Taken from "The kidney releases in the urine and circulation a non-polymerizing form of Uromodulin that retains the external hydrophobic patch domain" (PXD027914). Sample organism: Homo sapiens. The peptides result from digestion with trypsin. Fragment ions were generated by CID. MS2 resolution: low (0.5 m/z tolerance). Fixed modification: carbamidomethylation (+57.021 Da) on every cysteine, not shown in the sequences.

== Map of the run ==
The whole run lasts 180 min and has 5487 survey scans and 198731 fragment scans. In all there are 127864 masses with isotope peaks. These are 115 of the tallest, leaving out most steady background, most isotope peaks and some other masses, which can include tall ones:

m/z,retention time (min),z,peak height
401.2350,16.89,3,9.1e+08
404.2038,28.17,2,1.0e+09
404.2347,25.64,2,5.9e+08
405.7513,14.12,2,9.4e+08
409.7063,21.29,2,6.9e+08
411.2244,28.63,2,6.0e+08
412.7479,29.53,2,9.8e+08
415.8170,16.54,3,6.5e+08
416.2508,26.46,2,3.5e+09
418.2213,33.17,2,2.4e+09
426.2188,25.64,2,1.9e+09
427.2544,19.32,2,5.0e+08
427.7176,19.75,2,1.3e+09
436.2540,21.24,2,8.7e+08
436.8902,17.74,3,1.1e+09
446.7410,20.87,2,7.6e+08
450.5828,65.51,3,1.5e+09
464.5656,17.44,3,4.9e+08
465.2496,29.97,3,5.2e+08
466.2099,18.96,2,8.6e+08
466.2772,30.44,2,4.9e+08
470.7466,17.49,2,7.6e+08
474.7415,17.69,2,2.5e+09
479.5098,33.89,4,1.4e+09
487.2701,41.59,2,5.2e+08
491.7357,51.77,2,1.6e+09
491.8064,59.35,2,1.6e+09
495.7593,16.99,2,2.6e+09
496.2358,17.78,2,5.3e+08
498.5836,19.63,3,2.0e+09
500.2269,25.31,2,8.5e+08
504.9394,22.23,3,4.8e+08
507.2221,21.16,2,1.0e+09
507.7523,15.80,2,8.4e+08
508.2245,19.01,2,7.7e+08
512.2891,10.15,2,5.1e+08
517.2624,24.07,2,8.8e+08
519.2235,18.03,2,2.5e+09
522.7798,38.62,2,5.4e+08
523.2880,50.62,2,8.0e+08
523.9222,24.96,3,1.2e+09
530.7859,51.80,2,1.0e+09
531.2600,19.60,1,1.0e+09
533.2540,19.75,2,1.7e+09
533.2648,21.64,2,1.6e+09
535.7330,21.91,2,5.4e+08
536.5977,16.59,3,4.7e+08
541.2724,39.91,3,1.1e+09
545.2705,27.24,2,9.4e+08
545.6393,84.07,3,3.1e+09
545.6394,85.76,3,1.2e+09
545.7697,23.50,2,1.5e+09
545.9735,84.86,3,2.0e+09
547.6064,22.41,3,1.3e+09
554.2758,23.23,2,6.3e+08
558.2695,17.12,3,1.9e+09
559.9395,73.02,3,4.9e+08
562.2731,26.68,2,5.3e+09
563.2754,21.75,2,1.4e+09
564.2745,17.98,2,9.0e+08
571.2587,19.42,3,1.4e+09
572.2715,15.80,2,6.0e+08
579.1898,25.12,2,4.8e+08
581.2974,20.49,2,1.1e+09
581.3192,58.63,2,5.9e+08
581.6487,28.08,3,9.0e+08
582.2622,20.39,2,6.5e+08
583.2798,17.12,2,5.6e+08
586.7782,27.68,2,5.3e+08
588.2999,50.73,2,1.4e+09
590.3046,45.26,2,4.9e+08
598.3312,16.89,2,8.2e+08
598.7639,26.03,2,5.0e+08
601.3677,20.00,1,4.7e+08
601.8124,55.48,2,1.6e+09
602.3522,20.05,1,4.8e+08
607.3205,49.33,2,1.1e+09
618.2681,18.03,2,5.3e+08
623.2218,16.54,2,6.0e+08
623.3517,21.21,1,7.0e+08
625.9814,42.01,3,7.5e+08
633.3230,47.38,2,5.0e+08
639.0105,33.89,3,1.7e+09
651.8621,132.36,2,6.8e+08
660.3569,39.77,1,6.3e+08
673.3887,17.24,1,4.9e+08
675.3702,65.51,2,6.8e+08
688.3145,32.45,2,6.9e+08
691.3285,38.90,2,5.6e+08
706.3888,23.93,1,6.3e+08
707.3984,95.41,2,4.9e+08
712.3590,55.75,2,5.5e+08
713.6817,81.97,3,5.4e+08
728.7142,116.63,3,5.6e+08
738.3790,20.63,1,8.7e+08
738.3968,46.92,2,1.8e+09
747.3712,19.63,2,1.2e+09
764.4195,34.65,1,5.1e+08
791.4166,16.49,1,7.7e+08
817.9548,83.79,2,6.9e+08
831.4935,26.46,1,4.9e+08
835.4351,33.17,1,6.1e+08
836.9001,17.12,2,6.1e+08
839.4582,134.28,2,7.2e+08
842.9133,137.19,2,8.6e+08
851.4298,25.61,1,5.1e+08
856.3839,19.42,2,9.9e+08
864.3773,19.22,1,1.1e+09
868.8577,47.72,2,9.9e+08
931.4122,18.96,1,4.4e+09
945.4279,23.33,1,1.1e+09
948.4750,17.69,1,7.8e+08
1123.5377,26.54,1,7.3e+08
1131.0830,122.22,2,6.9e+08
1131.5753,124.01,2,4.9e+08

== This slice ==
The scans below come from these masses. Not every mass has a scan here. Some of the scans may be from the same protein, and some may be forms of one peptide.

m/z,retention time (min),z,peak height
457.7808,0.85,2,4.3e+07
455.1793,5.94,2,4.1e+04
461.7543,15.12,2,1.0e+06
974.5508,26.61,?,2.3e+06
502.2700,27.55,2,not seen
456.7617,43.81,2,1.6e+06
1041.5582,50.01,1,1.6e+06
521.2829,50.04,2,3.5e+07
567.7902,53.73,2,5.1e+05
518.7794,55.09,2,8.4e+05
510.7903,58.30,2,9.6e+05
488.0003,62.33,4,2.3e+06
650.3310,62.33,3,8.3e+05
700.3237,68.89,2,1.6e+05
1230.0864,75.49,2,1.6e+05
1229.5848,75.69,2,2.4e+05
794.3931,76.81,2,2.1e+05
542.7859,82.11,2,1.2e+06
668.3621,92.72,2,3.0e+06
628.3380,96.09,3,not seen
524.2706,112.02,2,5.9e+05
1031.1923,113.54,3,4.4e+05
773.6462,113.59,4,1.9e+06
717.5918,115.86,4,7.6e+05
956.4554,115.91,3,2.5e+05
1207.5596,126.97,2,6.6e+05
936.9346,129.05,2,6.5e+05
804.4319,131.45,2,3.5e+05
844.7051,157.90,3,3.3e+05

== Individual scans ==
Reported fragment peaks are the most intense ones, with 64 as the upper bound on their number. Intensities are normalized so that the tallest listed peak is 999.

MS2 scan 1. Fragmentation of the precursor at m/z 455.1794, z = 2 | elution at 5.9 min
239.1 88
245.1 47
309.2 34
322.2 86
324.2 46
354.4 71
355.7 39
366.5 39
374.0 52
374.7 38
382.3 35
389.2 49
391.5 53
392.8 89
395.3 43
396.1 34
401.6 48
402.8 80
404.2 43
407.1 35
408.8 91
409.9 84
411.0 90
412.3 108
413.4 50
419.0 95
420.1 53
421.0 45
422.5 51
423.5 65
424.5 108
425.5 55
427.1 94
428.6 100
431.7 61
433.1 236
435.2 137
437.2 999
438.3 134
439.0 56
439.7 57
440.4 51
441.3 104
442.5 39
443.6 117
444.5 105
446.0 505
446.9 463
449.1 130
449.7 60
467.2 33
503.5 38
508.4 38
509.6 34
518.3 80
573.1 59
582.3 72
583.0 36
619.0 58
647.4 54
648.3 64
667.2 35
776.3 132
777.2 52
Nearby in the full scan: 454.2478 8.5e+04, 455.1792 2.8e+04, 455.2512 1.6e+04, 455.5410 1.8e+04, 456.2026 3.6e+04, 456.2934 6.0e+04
Annotated peaks: 389.2 b3; 518.3 b4; 647.4 b5; 776.3 b6; 245.1 y2-H2O; 446.0 p-H2O^2+; 777.2 b6 isotope
Top hit: KEMEEED [70%]

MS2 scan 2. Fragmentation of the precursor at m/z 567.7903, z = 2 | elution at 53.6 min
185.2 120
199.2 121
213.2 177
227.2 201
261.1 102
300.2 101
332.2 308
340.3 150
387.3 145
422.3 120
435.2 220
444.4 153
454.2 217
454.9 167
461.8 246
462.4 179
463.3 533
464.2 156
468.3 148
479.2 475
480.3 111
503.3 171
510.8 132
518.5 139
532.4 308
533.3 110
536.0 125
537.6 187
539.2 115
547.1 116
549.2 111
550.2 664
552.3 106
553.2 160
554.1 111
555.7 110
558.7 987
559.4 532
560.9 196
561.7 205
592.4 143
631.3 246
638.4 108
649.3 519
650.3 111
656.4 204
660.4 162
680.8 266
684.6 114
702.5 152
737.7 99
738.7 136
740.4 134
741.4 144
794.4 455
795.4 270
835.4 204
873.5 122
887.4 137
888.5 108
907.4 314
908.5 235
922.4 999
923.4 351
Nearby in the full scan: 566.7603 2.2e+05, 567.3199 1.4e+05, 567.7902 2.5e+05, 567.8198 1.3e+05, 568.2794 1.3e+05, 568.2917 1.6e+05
Annotated peaks: 422.3 y3; 479.2 y4; 592.4 y5; 649.3 y6; 835.4 y7; 922.4 y8; 461.8 y8^2+; 213.2 b2; 300.2 b3; 656.4 b6; 873.5 b8; 631.3 y6-H2O; 468.3 b4-H2O; 638.4 b6-H2O; 185.2 a2; 558.7 p-H2O^2+; 480.3 y4 isotope; 650.3 y6 isotope; 923.4 y8 isotope
Top hit: IVSWGIGCSR [99%]

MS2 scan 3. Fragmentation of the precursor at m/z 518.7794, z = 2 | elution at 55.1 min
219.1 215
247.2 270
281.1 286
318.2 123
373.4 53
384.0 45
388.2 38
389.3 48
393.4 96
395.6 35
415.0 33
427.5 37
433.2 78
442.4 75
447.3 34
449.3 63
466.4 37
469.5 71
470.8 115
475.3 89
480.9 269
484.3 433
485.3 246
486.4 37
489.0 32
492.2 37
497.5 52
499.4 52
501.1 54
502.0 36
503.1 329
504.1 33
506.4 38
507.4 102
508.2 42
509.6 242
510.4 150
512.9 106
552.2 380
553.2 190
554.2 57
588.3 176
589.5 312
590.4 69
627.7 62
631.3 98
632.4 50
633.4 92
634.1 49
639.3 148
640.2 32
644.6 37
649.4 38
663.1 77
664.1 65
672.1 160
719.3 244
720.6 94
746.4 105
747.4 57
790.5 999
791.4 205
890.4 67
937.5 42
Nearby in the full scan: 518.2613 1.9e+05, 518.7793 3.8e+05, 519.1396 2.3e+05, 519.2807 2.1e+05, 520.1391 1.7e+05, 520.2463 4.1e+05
Annotated peaks: 388.2 y3; 588.3 y5; 719.3 y6; 790.5 y7; 937.5 y8; 247.2 b2; 318.2 b3; 449.3 b4; 649.4 b6; 890.4 b8; 499.4 y4-H2O; 631.3 b6-H2O; 219.1 a2; 509.6 p-H2O^2+; 632.4 b6-H2O isotope; 791.4 y7 isotope
Top hit: VFAMAELQK [99%]

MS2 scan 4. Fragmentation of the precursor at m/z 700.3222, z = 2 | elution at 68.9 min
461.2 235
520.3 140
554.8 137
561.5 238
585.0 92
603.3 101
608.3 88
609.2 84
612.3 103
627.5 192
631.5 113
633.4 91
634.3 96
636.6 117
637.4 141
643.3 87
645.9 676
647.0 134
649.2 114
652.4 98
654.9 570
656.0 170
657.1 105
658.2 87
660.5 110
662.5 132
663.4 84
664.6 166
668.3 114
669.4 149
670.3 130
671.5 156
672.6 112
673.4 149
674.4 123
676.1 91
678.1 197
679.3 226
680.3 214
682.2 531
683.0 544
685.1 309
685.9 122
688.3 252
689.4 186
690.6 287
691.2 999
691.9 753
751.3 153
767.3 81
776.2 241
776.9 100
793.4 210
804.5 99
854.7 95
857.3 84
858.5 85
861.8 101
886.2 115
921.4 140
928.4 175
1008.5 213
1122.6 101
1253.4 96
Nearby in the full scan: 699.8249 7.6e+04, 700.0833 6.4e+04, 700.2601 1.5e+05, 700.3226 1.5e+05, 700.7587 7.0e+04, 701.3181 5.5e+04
Annotated peaks: 520.3 y4; 633.4 y5; 793.4 y6; 921.4 y7; 1008.5 y8; 561.5 y9^2+; 767.3 b6; 1122.6 b9; 1253.4 b10; 461.2 b4-H2O or y7^2+; 691.2 p-H2O^2+
Top hit: YDLSQCINQMK [99%]

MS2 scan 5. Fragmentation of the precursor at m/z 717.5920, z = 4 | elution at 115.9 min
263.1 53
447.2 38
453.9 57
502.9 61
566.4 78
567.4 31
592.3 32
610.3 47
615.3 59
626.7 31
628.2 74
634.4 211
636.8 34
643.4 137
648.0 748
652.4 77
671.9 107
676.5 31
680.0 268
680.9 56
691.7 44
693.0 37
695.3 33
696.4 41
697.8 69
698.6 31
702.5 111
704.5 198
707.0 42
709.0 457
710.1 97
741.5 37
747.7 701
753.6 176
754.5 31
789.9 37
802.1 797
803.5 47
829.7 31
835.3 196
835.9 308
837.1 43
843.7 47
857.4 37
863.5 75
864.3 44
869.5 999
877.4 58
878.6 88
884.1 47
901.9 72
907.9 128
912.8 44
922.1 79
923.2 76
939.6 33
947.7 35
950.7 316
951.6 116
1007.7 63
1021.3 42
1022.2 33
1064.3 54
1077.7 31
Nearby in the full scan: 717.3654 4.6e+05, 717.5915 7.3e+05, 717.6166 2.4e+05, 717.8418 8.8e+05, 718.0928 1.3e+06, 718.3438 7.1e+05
Annotated peaks: 680.0 y11^2+; 753.6 y12^2+; 835.3 y13^2+; 878.6 y14^2+; 922.1 y15^2+; 950.7 y16^2+; 634.4 y16^3+; 671.9 y17^3+; 747.7 y19^3+; 802.1 y20^3+; 907.9 y23^3+; 263.1 b2; 447.2 b4-H2O; 869.5 y22^3+ or y14-H2O^2+
Top hit: FN[Deamidated]TTYINIGSSYFPEHGYFRAPER [90%]

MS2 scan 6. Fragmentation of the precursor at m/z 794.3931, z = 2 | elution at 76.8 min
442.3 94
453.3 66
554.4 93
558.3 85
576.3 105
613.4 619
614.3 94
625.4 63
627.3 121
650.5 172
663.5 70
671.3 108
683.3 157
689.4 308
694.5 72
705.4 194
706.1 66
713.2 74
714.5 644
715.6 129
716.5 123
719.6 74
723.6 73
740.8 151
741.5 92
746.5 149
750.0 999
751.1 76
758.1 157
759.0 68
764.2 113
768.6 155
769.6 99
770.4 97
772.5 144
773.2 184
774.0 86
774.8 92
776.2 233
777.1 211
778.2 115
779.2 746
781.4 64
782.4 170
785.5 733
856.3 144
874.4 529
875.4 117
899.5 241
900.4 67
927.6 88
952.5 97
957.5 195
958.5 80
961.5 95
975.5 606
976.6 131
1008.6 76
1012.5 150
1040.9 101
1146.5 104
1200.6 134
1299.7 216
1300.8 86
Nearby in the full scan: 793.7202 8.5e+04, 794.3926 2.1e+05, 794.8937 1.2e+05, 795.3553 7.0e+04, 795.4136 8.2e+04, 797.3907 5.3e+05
Annotated peaks: 613.4 y6; 714.5 y7; 899.5 y9; 1012.5 y10; 576.3 b7; 689.4 b8; 874.4 b10; 975.5 b11; 1200.6 b13; 1299.7 b14; 558.3 b7-H2O; 671.3 b8-H2O; 856.3 b10-H2O; 957.5 b11-H2O; 785.5 p-H2O^2+; 614.3 y6 isotope; 715.6 y7 isotope; 875.4 b10 isotope; 900.4 y9 isotope; 976.6 b11 isotope; 1300.8 b14 isotope
Top hit: GFGGAGELGQTPQVQAA [90%]

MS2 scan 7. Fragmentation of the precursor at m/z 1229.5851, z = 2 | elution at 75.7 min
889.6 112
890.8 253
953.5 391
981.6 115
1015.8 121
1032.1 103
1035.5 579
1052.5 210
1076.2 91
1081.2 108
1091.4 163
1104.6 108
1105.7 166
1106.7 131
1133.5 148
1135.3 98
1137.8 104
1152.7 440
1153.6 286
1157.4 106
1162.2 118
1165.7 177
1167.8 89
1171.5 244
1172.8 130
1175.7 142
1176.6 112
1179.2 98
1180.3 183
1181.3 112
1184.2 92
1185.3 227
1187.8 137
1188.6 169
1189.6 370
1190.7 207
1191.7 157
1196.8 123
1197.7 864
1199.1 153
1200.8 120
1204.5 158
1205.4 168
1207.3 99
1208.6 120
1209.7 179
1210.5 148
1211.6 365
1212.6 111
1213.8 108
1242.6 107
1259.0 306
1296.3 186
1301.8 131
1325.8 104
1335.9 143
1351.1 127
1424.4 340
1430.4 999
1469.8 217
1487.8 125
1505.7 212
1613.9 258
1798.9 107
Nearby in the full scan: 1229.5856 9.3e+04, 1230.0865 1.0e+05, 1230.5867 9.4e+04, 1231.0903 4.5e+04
Annotated peaks: 953.5 y8; 1052.5 y9; 1153.6 y10; 1325.8 y12; 1469.8 y14; 1613.9 y16; 1798.9 y18; 1081.2 y21^2+; 1179.2 y23^2+; 1133.5 b12; 1505.7 b16
Top hit: TPVCTTGQGSGSTATVFAM[Oxidation]AELQK [90%]

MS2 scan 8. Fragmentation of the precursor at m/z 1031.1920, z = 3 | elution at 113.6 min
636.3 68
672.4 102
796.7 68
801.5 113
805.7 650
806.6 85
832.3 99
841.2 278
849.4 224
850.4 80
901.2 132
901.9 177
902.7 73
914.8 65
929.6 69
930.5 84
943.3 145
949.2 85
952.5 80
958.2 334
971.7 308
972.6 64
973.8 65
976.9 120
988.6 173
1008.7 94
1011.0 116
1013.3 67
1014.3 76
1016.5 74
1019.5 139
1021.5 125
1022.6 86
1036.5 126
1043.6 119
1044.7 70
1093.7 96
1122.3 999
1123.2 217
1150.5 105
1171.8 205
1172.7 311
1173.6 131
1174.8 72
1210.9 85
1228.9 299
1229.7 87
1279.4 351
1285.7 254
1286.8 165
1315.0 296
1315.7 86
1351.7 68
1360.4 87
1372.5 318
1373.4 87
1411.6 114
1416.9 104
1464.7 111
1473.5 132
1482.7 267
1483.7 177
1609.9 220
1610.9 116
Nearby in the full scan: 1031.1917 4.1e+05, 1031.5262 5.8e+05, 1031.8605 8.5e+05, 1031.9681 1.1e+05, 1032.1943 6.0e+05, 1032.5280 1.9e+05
Annotated peaks: 672.4 y6; 801.5 y7; 929.6 y8; 1043.6 y9; 1172.7 y10; 1285.7 y11; 1609.9 y14; 805.7 y14^2+; 841.2 y15^2+; 914.8 y16^2+; 943.3 y17^2+; 971.7 y18^2+; 1093.7 y20^2+; 1122.3 y21^2+; 1171.8 y22^2+; 1228.9 y23^2+; 1279.4 y24^2+; 1315.0 y25^2+; 1372.5 y26^2+; 958.2 y27^3+; 636.3 b6; 849.4 b8; 1021.5 b10; 1150.5 b11; 1411.6 b14; 1482.7 b15; 1210.9 b23^2+; 1360.4 b26^2+; 1416.9 b27^2+; 1473.5 b28^2+; 796.7 y14-H2O^2+; 850.4 b8 isotope; 1022.6 b10 isotope; 1044.7 y9 isotope; 1173.6 y10 isotope; 1286.8 y11 isotope; 1483.7 b15 isotope; 1610.9 y14 isotope
Top hit: YGKDATNVGDEGGFAPNILENKEGLELLK [99%]

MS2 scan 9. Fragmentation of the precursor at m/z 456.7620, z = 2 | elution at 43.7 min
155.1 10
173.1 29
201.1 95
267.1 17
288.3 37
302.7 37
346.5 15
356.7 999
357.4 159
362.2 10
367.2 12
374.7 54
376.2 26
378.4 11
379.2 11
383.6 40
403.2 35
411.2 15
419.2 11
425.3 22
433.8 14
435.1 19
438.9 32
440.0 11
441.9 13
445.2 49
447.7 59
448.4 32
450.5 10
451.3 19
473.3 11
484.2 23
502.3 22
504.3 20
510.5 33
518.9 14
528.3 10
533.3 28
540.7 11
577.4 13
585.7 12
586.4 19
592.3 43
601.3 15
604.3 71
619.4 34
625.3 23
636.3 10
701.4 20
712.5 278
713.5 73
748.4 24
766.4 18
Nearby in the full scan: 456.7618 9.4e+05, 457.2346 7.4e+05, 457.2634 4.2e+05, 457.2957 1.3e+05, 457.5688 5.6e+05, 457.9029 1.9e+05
Annotated peaks: 288.3 y2; 403.2 y3; 502.3 y4; 712.5 y6; 356.7 y6^2+; 201.1 b2; 625.3 b6; 173.1 a2; 713.5 y6 isotope
Top hit: AEPLVDIR [95%]

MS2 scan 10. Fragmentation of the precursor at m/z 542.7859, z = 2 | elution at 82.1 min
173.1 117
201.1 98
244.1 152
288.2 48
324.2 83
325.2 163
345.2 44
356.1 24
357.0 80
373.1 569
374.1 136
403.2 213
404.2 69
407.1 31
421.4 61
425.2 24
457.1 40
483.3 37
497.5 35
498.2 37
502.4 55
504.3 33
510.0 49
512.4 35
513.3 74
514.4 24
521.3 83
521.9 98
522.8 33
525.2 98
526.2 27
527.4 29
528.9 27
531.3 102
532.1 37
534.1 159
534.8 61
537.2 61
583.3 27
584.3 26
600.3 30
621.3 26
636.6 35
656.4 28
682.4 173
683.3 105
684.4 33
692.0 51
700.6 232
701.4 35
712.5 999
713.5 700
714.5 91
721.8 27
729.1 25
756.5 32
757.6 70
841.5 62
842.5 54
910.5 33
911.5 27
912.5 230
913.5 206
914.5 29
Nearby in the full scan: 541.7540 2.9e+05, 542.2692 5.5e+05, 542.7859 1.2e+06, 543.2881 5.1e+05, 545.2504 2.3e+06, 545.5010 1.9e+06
Relative to scan 9, the neutral mass is about 172.05 Da heavier. Shared peaks include scan 9's y2, y3, y4, y6 and y6^2+. Shifted by that mass: that scan's b2 to 373.1 (b3 here).
Annotated peaks: 288.2 y2; 403.2 y3; 502.4 y4; 712.5 y6; 357.0 y6^2+; 841.5 y7; 912.5 y8; 173.1 b1; 244.1 b2; 373.1 b3; 583.3 b5; 682.4 b6; 910.5 b8; 345.2 a3; 534.1 p-H2O^2+; 374.1 b3 isotope; 404.2 y3 isotope
Top hit: [Carbamyl]-EAEPLVDIR [90%]

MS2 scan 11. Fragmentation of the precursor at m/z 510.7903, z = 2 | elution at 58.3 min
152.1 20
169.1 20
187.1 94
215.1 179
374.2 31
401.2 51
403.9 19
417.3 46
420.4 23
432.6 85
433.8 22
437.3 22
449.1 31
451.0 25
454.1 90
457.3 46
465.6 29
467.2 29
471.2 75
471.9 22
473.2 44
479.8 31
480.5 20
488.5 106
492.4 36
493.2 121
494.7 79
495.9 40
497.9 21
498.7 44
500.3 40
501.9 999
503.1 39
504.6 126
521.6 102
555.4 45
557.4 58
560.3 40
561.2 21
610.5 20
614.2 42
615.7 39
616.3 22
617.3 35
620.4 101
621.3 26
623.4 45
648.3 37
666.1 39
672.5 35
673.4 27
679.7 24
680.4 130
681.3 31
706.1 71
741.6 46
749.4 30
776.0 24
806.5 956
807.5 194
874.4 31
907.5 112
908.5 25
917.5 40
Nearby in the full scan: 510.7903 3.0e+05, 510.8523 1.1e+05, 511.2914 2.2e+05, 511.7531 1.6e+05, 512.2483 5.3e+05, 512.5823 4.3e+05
Annotated peaks: 620.4 y5; 749.4 y6; 806.5 y7; 907.5 y8; 454.1 y8^2+; 215.1 b2; 401.2 b4; 500.3 b5; 614.2 b6; 874.4 b8; 187.1 a2; 501.9 p-H2O^2+; 621.3 y5 isotope; 807.5 y7 isotope; 908.5 y8 isotope
Top hit: LTGEVNFLK [99%]

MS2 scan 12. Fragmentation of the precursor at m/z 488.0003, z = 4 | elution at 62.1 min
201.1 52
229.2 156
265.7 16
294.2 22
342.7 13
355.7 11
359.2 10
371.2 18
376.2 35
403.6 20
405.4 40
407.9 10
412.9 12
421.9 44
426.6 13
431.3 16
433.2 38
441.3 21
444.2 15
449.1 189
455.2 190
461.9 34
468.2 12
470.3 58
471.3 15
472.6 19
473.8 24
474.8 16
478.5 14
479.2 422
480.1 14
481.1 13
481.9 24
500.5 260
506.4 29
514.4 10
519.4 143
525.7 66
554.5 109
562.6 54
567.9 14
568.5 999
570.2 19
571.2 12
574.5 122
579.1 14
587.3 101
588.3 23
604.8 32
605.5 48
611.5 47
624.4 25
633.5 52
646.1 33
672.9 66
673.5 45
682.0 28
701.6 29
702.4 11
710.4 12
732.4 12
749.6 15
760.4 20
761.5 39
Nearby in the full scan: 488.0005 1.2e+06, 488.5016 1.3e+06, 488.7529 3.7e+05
Annotated peaks: 554.5 y10^2+; 604.8 y11^2+; 633.5 y12^2+; 682.0 y13^2+; 455.2 y13^3+; 574.5 y17^3+; 229.2 b2; 376.2 b3; 433.2 b4; 587.3 b6; 500.5 y15-H2O^3+; 519.4 y16-H2O^3+; 568.5 y17-H2O^3+; 441.3 b10-H2O^2+; 201.1 a2; 449.1 y13-H2O^3+ or y3; 588.3 b6 isotope
Top hit: VEFGPGPGTGQLVFGGHHR [99%]

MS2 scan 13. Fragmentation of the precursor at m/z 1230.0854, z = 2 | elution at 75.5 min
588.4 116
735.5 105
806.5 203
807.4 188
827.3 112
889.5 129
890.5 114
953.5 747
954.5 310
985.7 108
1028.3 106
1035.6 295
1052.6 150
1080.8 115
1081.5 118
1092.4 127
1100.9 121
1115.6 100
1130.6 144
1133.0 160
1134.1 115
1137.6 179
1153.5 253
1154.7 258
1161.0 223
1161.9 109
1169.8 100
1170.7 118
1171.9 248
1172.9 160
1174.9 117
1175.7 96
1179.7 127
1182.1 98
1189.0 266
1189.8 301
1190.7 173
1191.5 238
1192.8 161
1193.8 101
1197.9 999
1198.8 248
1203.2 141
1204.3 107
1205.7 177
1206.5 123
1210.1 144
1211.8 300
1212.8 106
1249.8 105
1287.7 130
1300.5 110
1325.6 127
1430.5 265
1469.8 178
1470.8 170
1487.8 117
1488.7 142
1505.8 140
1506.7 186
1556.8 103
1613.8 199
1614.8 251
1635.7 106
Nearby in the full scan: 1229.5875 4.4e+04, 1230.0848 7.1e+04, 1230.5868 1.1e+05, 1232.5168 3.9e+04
Annotated peaks: 588.4 y5; 806.5 y7; 953.5 y8; 1052.6 y9; 1153.5 y10; 1325.6 y12; 1469.8 y14; 1556.8 y15; 1613.8 y16; 1130.6 y22^2+; 1505.8 b16; 1487.8 b16-H2O; 1488.7 b16-NH3; 1635.7 b17-NH3; 735.5 y6 or y14^2+; 954.5 y8 isotope; 1470.8 y14 isotope
Top hit: TPVCTTGQGSGSTATVFAM[Oxidation]AELQK isolated at M+1 [99%]

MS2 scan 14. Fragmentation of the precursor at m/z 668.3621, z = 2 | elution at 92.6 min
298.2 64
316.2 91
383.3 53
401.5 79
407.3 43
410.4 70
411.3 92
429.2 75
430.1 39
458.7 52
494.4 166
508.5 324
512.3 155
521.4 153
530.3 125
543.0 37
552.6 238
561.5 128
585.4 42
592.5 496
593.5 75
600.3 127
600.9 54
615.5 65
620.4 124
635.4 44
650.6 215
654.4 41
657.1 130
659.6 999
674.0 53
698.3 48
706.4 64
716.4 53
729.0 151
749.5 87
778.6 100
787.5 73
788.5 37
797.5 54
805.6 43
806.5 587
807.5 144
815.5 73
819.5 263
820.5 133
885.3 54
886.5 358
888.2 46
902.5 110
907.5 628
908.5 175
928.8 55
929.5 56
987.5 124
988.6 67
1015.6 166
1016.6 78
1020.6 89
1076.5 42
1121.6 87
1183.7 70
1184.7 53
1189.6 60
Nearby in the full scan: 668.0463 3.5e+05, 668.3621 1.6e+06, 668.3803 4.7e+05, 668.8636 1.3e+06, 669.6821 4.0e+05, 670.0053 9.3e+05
Relative to scan 11, the neutral mass is about 315.14 Da heavier. Recurring here: that scan's y5, y6, y7 and y8. Moved by the same mass: scan 11's b2 to 530.3 (b5 here), b4 to 716.4 (b7 here), b5 to 815.5 (b8 here), b6 to 929.5 (b9 here), b8 to 1189.6 (b11 here).
Annotated peaks: 407.3 y3; 521.4 y4; 620.4 y5; 749.5 y6; 806.5 y7; 907.5 y8; 1020.6 y9; 1121.6 y10; 561.5 y10^2+; 316.2 b3; 429.2 b4; 530.3 b5; 716.4 b7; 815.5 b8; 929.5 b9; 1076.5 b10; 1189.6 b11; 552.6 y10-H2O^2+; 298.2 b3-H2O; 411.3 b4-H2O; 512.3 b5-H2O; 698.3 b7-H2O; 797.5 b8-H2O; 787.5 a8; 659.6 p-H2O^2+; 807.5 y7 isotope; 908.5 y8 isotope
Top hit: VDTLTGEVNFLK [99%]

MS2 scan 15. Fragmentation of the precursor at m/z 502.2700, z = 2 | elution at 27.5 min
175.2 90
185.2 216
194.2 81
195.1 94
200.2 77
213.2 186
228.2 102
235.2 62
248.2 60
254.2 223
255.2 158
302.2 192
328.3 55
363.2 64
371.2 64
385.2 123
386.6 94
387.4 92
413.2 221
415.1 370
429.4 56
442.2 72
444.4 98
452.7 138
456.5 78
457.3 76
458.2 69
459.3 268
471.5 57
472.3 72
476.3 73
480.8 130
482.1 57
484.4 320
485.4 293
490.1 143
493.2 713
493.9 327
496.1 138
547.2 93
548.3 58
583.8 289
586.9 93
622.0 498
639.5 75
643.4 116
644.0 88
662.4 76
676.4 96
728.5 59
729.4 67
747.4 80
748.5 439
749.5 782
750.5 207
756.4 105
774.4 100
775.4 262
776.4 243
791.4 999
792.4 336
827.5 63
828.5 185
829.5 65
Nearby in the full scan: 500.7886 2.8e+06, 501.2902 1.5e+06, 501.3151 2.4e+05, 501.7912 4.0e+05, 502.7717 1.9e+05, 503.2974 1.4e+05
Annotated peaks: 248.2 y2; 363.2 y3; 476.3 y4; 547.2 y5; 676.4 y6; 791.4 y7; 213.2 b2; 328.3 b3; 756.4 b7; 459.3 y4-NH3; 774.4 y7-NH3; 195.1 b2-H2O; 185.2 a2; 728.5 a7; 493.2 p-H2O^2+; 792.4 y7 isotope
Top hit: LVDEAIDTK [99%]

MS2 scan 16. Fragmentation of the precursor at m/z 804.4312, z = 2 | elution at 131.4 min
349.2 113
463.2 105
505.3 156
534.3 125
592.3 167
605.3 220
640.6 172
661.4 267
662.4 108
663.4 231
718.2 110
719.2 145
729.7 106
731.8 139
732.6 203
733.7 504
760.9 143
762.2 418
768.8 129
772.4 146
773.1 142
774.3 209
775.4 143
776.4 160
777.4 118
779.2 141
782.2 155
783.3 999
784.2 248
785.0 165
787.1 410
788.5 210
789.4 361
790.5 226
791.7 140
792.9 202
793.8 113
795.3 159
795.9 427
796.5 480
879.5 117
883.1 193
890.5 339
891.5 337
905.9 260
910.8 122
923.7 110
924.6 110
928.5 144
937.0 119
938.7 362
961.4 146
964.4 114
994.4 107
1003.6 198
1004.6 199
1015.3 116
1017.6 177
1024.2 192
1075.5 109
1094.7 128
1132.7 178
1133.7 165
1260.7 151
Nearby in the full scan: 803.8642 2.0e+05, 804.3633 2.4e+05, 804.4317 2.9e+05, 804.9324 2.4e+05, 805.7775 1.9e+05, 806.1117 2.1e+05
Annotated peaks: 661.4 y6; 789.4 y7; 890.5 y8; 1003.6 y9; 1132.7 y10; 640.6 y11^2+; 733.7 y12^2+; 605.3 b4; 718.2 b5; 1004.6 b8; 772.4 y7-NH3; 795.9 p-H2O^2+; 662.4 y6 isotope; 790.5 y7 isotope
Top hit: [Carbamyl]-VWFELTQGSITKR [85%]

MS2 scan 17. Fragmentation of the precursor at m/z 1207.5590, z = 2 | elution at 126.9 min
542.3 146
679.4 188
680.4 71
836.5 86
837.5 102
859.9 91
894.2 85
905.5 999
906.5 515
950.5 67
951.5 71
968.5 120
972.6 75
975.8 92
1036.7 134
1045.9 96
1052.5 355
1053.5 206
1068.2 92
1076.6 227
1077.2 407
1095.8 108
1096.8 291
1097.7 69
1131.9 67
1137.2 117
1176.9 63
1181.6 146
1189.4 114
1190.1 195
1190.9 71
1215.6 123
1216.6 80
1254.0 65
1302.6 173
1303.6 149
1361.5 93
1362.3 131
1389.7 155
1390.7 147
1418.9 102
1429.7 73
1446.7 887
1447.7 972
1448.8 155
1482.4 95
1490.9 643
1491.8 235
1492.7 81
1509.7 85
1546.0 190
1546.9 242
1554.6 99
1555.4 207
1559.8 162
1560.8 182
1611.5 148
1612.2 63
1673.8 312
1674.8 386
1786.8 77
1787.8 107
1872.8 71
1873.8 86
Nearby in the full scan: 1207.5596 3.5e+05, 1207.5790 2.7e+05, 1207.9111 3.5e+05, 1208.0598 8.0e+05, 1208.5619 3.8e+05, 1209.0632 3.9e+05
Annotated peaks: 542.3 y4; 679.4 y5; 905.5 y7; 1052.5 y8; 1215.6 y9; 1302.6 y10; 1389.7 y11; 1446.7 y12; 1559.8 y13; 1673.8 y14; 1786.8 y15; 894.2 y15^2+; 975.8 y16^2+; 1076.6 y18^2+; 968.5 b8; 1509.7 b13; 1872.8 b16; 1429.7 y12-NH3; 950.5 b8-H2O; 951.5 b8-NH3; 1181.6 b11-H2O; 837.5 y14^2+ or b7-H2O; 680.4 y5 isotope; 906.5 y7 isotope; 1053.5 y8 isotope; 1216.6 y9 isotope; 1303.6 y10 isotope; 1390.7 y11 isotope; 1447.7 y12 isotope; 1560.8 y13 isotope; 1674.8 y14 isotope; 1873.8 b16 isotope
Top hit: FN[Deamidated]TTYINIGSSYFPEHGYFR [75%]; alternatively FNTTYIN[Deamidated]IGSSYFPEHGYFR [10%]
The site of the modification is ambiguous.

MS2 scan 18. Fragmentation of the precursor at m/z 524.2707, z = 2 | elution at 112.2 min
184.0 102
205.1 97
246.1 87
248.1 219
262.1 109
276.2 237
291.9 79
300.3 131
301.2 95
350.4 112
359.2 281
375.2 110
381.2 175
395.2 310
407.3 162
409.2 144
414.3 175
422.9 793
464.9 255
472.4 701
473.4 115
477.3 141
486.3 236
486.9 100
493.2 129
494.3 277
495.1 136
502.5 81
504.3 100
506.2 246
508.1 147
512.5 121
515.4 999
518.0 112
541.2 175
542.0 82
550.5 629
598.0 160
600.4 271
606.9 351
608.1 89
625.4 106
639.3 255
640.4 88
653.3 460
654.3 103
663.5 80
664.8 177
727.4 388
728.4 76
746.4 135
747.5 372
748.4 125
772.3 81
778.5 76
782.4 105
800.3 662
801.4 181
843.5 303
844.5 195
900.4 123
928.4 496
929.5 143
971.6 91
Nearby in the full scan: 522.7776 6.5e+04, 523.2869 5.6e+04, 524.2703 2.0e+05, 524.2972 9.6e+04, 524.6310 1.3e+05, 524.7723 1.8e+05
Annotated peaks: 248.1 y2; 395.2 y3; 639.3 y5; 843.5 y7; 900.4 y8; 205.1 b2; 262.1 b3; 409.2 b4; 653.3 b6; 800.3 b7; 928.4 b8; 504.3 b5-H2O; 782.4 b7-H2O; 515.4 p-H2O^2+; 640.4 y5 isotope; 654.3 b6 isotope; 801.4 b7 isotope; 844.5 y7 isotope; 929.5 b8 isotope
Top hit: FGGFLMFKT [99%]

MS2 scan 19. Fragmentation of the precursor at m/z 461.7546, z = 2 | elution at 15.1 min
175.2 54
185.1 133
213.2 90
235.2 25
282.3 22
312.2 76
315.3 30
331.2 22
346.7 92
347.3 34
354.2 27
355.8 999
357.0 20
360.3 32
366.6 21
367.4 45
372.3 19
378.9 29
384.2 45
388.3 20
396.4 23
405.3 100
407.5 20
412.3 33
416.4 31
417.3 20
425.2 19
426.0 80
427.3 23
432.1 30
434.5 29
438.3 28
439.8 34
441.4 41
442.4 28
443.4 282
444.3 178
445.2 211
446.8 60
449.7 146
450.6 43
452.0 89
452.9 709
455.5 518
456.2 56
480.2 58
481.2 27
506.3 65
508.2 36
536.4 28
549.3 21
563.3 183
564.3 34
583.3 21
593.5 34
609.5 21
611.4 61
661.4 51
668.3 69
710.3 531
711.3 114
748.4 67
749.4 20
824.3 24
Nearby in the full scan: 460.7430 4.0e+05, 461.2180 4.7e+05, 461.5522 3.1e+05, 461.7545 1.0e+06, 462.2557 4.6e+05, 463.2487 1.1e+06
Annotated peaks: 175.2 y1; 312.2 y2; 506.3 y4; 563.3 y5; 710.3 y6; 355.8 y6^2+; 405.3 y7^2+; 213.2 b2; 360.3 b3; 417.3 b4; 611.4 b6; 748.4 b7; 593.5 b6-H2O; 185.1 a2; 583.3 a6; 452.9 p-H2O^2+; 564.3 y5 isotope; 711.3 y6 isotope; 749.4 b7 isotope
Top hit: LVFGGHHR [99%]

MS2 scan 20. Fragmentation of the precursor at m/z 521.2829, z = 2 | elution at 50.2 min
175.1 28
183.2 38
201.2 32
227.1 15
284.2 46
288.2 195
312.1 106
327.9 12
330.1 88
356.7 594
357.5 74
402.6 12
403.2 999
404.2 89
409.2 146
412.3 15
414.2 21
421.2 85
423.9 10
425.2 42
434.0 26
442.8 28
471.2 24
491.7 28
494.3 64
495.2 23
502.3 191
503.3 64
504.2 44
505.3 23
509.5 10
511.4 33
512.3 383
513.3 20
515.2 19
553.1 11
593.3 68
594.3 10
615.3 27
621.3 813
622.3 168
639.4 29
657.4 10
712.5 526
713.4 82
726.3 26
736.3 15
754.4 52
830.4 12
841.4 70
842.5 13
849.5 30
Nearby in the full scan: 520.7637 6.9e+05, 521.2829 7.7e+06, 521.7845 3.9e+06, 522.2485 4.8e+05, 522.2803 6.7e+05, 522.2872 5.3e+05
Relative to scan 10, this peptide measures about 43.01 Da lighter. Shared peaks include scan 10's y2, y3, y4, y6, y6^2+ and y7. Shifted by that mass: that scan's b2 to 201.2, b3 to 330.1, b6 to 639.4.
Annotated peaks: 175.1 y1; 288.2 y2; 403.2 y3; 502.3 y4; 615.3 y5; 712.5 y6; 356.7 y6^2+; 841.4 y7; 421.2 y7^2+; 201.2 b2; 330.1 b3; 639.4 b6; 754.4 b7; 183.2 b2-H2O; 312.1 b3-H2O; 409.2 b4-H2O; 621.3 b6-H2O; 736.3 b7-H2O; 849.5 b8-H2O; 726.3 a7; 512.3 p-H2O^2+; 404.2 y3 isotope; 503.3 y4 isotope; 622.3 b6-H2O isotope; 713.4 y6 isotope; 842.5 y7 isotope
Top hit: EAEPLVDIR [99%]

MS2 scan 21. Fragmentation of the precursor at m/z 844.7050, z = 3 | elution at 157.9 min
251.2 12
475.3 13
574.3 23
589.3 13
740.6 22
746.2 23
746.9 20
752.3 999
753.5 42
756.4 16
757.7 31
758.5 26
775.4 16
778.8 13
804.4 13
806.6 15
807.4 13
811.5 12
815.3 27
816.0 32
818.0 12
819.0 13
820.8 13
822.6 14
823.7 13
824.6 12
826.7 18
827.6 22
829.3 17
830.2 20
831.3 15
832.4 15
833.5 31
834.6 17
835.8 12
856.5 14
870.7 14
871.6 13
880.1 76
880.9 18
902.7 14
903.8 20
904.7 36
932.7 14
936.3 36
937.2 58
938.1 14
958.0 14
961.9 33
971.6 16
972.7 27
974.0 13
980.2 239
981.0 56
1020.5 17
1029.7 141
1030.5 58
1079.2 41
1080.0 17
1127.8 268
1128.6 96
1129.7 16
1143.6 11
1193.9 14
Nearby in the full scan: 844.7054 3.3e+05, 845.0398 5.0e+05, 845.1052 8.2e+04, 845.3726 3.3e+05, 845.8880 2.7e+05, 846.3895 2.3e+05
Annotated peaks: 746.9 y12^2+; 815.3 y13^2+; 880.1 y14^2+; 936.3 y15^2+; 980.2 y16^2+; 1029.7 y17^2+; 1079.2 y18^2+; 1127.8 y19^2+; 574.3 b5; 972.7 b16^2+
Top hit: DYPVVSIEDPFDQDDWGAWQK + a sodium ion in place of a proton (+21.982 Da) (site open) [90%]

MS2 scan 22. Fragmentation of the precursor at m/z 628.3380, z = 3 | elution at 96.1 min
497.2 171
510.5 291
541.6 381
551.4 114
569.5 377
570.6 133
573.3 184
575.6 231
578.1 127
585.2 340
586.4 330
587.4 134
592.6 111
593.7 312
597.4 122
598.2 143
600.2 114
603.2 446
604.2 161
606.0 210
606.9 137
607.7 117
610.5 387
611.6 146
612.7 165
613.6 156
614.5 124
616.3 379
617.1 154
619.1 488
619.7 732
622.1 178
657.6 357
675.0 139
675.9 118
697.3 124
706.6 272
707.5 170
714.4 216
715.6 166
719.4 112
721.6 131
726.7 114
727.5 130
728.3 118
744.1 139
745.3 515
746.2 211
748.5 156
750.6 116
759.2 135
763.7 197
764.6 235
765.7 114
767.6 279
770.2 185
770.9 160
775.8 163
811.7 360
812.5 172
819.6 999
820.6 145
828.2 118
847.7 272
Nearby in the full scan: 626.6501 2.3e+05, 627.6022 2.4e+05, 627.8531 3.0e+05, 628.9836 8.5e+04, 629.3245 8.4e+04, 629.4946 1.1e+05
Annotated peaks: 569.5 y5; 585.2 y10^2+; 828.2 y14^2+; 714.4 b6; 593.7 b10^2+; 744.1 b13^2+; 697.3 y6 or b6-NH3; 812.5 y7 or b14^2+; 570.6 y5 isotope
Top hit: DIKLEN[Deamidated]LMLDKDGHIK [45%]; alternatively DLKLEN[Deamidated]LMLDKDGHIK [45%]
These differ only by I and L, which have the same mass.

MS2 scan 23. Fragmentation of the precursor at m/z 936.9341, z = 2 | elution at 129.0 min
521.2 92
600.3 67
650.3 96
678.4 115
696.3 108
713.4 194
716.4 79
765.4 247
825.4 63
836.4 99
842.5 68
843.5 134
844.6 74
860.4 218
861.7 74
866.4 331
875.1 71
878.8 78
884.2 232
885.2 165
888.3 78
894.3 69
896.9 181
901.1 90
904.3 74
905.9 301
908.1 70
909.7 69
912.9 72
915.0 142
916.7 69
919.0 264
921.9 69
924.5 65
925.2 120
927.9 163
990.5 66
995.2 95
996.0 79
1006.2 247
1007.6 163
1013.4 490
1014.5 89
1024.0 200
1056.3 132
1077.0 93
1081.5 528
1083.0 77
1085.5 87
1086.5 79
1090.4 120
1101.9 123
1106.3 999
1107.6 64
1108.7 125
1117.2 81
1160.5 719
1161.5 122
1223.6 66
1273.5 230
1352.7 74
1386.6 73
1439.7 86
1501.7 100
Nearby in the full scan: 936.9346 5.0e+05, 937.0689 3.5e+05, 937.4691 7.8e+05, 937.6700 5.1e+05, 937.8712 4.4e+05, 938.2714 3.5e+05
Annotated peaks: 521.2 y5; 650.3 y6; 765.4 y7; 866.4 y8; 1013.4 y9; 1160.5 y10; 1273.5 y11; 1386.6 y12; 1501.7 y13; 836.4 y15^2+; 600.3 b6; 713.4 b7; 860.4 b8; 1007.6 b9; 1108.7 b10; 1223.6 b11; 1352.7 b12; 1439.7 b13; 696.3 b7-NH3; 842.5 b8-H2O; 843.5 b8-NH3; 990.5 b9-NH3; 927.9 p-H2O^2+; 844.6 b8-NH3 isotope; 1014.5 y9 isotope; 1161.5 y10 isotope
Top hit: SNAVDLLFFTDESGDSR [99%]

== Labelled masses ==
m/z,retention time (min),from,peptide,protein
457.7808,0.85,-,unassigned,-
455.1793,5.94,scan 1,KEMEEED (uncertain),"C1R (or a close relative), if the peptide is right"
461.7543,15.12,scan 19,LVFGGHHR,MMRN2
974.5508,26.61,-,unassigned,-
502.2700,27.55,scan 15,LVDEAIDTK,VCL
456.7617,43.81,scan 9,AEPLVDIR,MMRN2
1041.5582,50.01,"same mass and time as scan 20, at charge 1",EAEPLVDIR,MMRN2
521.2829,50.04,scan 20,EAEPLVDIR,MMRN2
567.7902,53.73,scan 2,IVSWGIGCSR,C1R
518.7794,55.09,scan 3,VFAMAELQK,MMRN2
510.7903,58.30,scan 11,LTGEVNFLK,"KRT77 (or a close relative), a contaminant"
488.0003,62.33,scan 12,VEFGPGPGTGQLVFGGHHR,MMRN2
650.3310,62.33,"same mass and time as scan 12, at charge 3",VEFGPGPGTGQLVFGGHHR,MMRN2
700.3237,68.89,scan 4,YDLSQCINQMK,GOLM1
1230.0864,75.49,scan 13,TPVCTTGQGSGSTATVFAM[Oxidation]AELQK isolated at M+1,MMRN2
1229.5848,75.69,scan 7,TPVCTTGQGSGSTATVFAM[Oxidation]AELQK,MMRN2
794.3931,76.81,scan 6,GFGGAGELGQTPQVQAA,GOLM1
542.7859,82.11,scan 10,[Carbamyl]-EAEPLVDIR,MMRN2
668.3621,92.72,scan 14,VDTLTGEVNFLK,"KRT77 (or a close relative), a contaminant"
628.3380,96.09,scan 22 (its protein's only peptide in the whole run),DIKLEN[Deamidated]LMLDKDGHIK (I or L uncertain),AKT2 (or a close relative) (rests on one peptide)
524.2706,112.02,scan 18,FGGFLMFKT,MMRN2
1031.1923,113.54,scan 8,YGKDATNVGDEGGFAPNILENKEGLELLK,ENO1
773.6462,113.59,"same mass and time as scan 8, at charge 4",YGKDATNVGDEGGFAPNILENKEGLELLK,ENO1
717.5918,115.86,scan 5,FN[Deamidated]TTYINIGSSYFPEHGYFRAPER,MMRN2
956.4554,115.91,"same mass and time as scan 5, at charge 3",FN[Deamidated]TTYINIGSSYFPEHGYFRAPER,MMRN2
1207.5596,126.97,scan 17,FN[Deamidated]TTYINIGSSYFPEHGYFR (site uncertain),MMRN2
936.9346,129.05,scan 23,SNAVDLLFFTDESGDSR,C1R
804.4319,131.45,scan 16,[Carbamyl]-VWFELTQGSITKR,MMRN2
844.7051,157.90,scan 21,DYPVVSIEDPFDQDDWGAWQK with a sodium ion in place of a proton (+21.982 Da); the site is not settled,ENO1

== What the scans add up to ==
- Scans 2 and 23: 2 peptides of Complement C1r subcomponent (C1R, P00736). These scans cover residues 280-296 and 673-682 of its 705 residues. Scan 1 may belong here too.
- Scans 3, 5, 7, 9, 10, 12, 13, 16, 17, 18, 19 and 20: 10 peptides of Multimerin-2 (MMRN2, Q9H8L6). These scans cover residues 798-806, 844-867, 876-918, 922-934 and 941-949 of its 949 residues.
- Scans 4 and 6: 2 peptides of Golgi membrane protein 1 (GOLM1, Q8NBJ4). These scans cover residues 154-164 and 289-305 of its 401 residues.
- Scans 8 and 21: 2 peptides of Alpha-enolase (ENO1, P06733). These scans cover residues 200-228 and 286-306 of its 434 residues.
- Scans 11 and 14: 2 peptides of Keratin, type II cytoskeletal 1b (KRT77, Q7Z794), a common contaminant. These scans cover residues 289-300 of its 578 residues.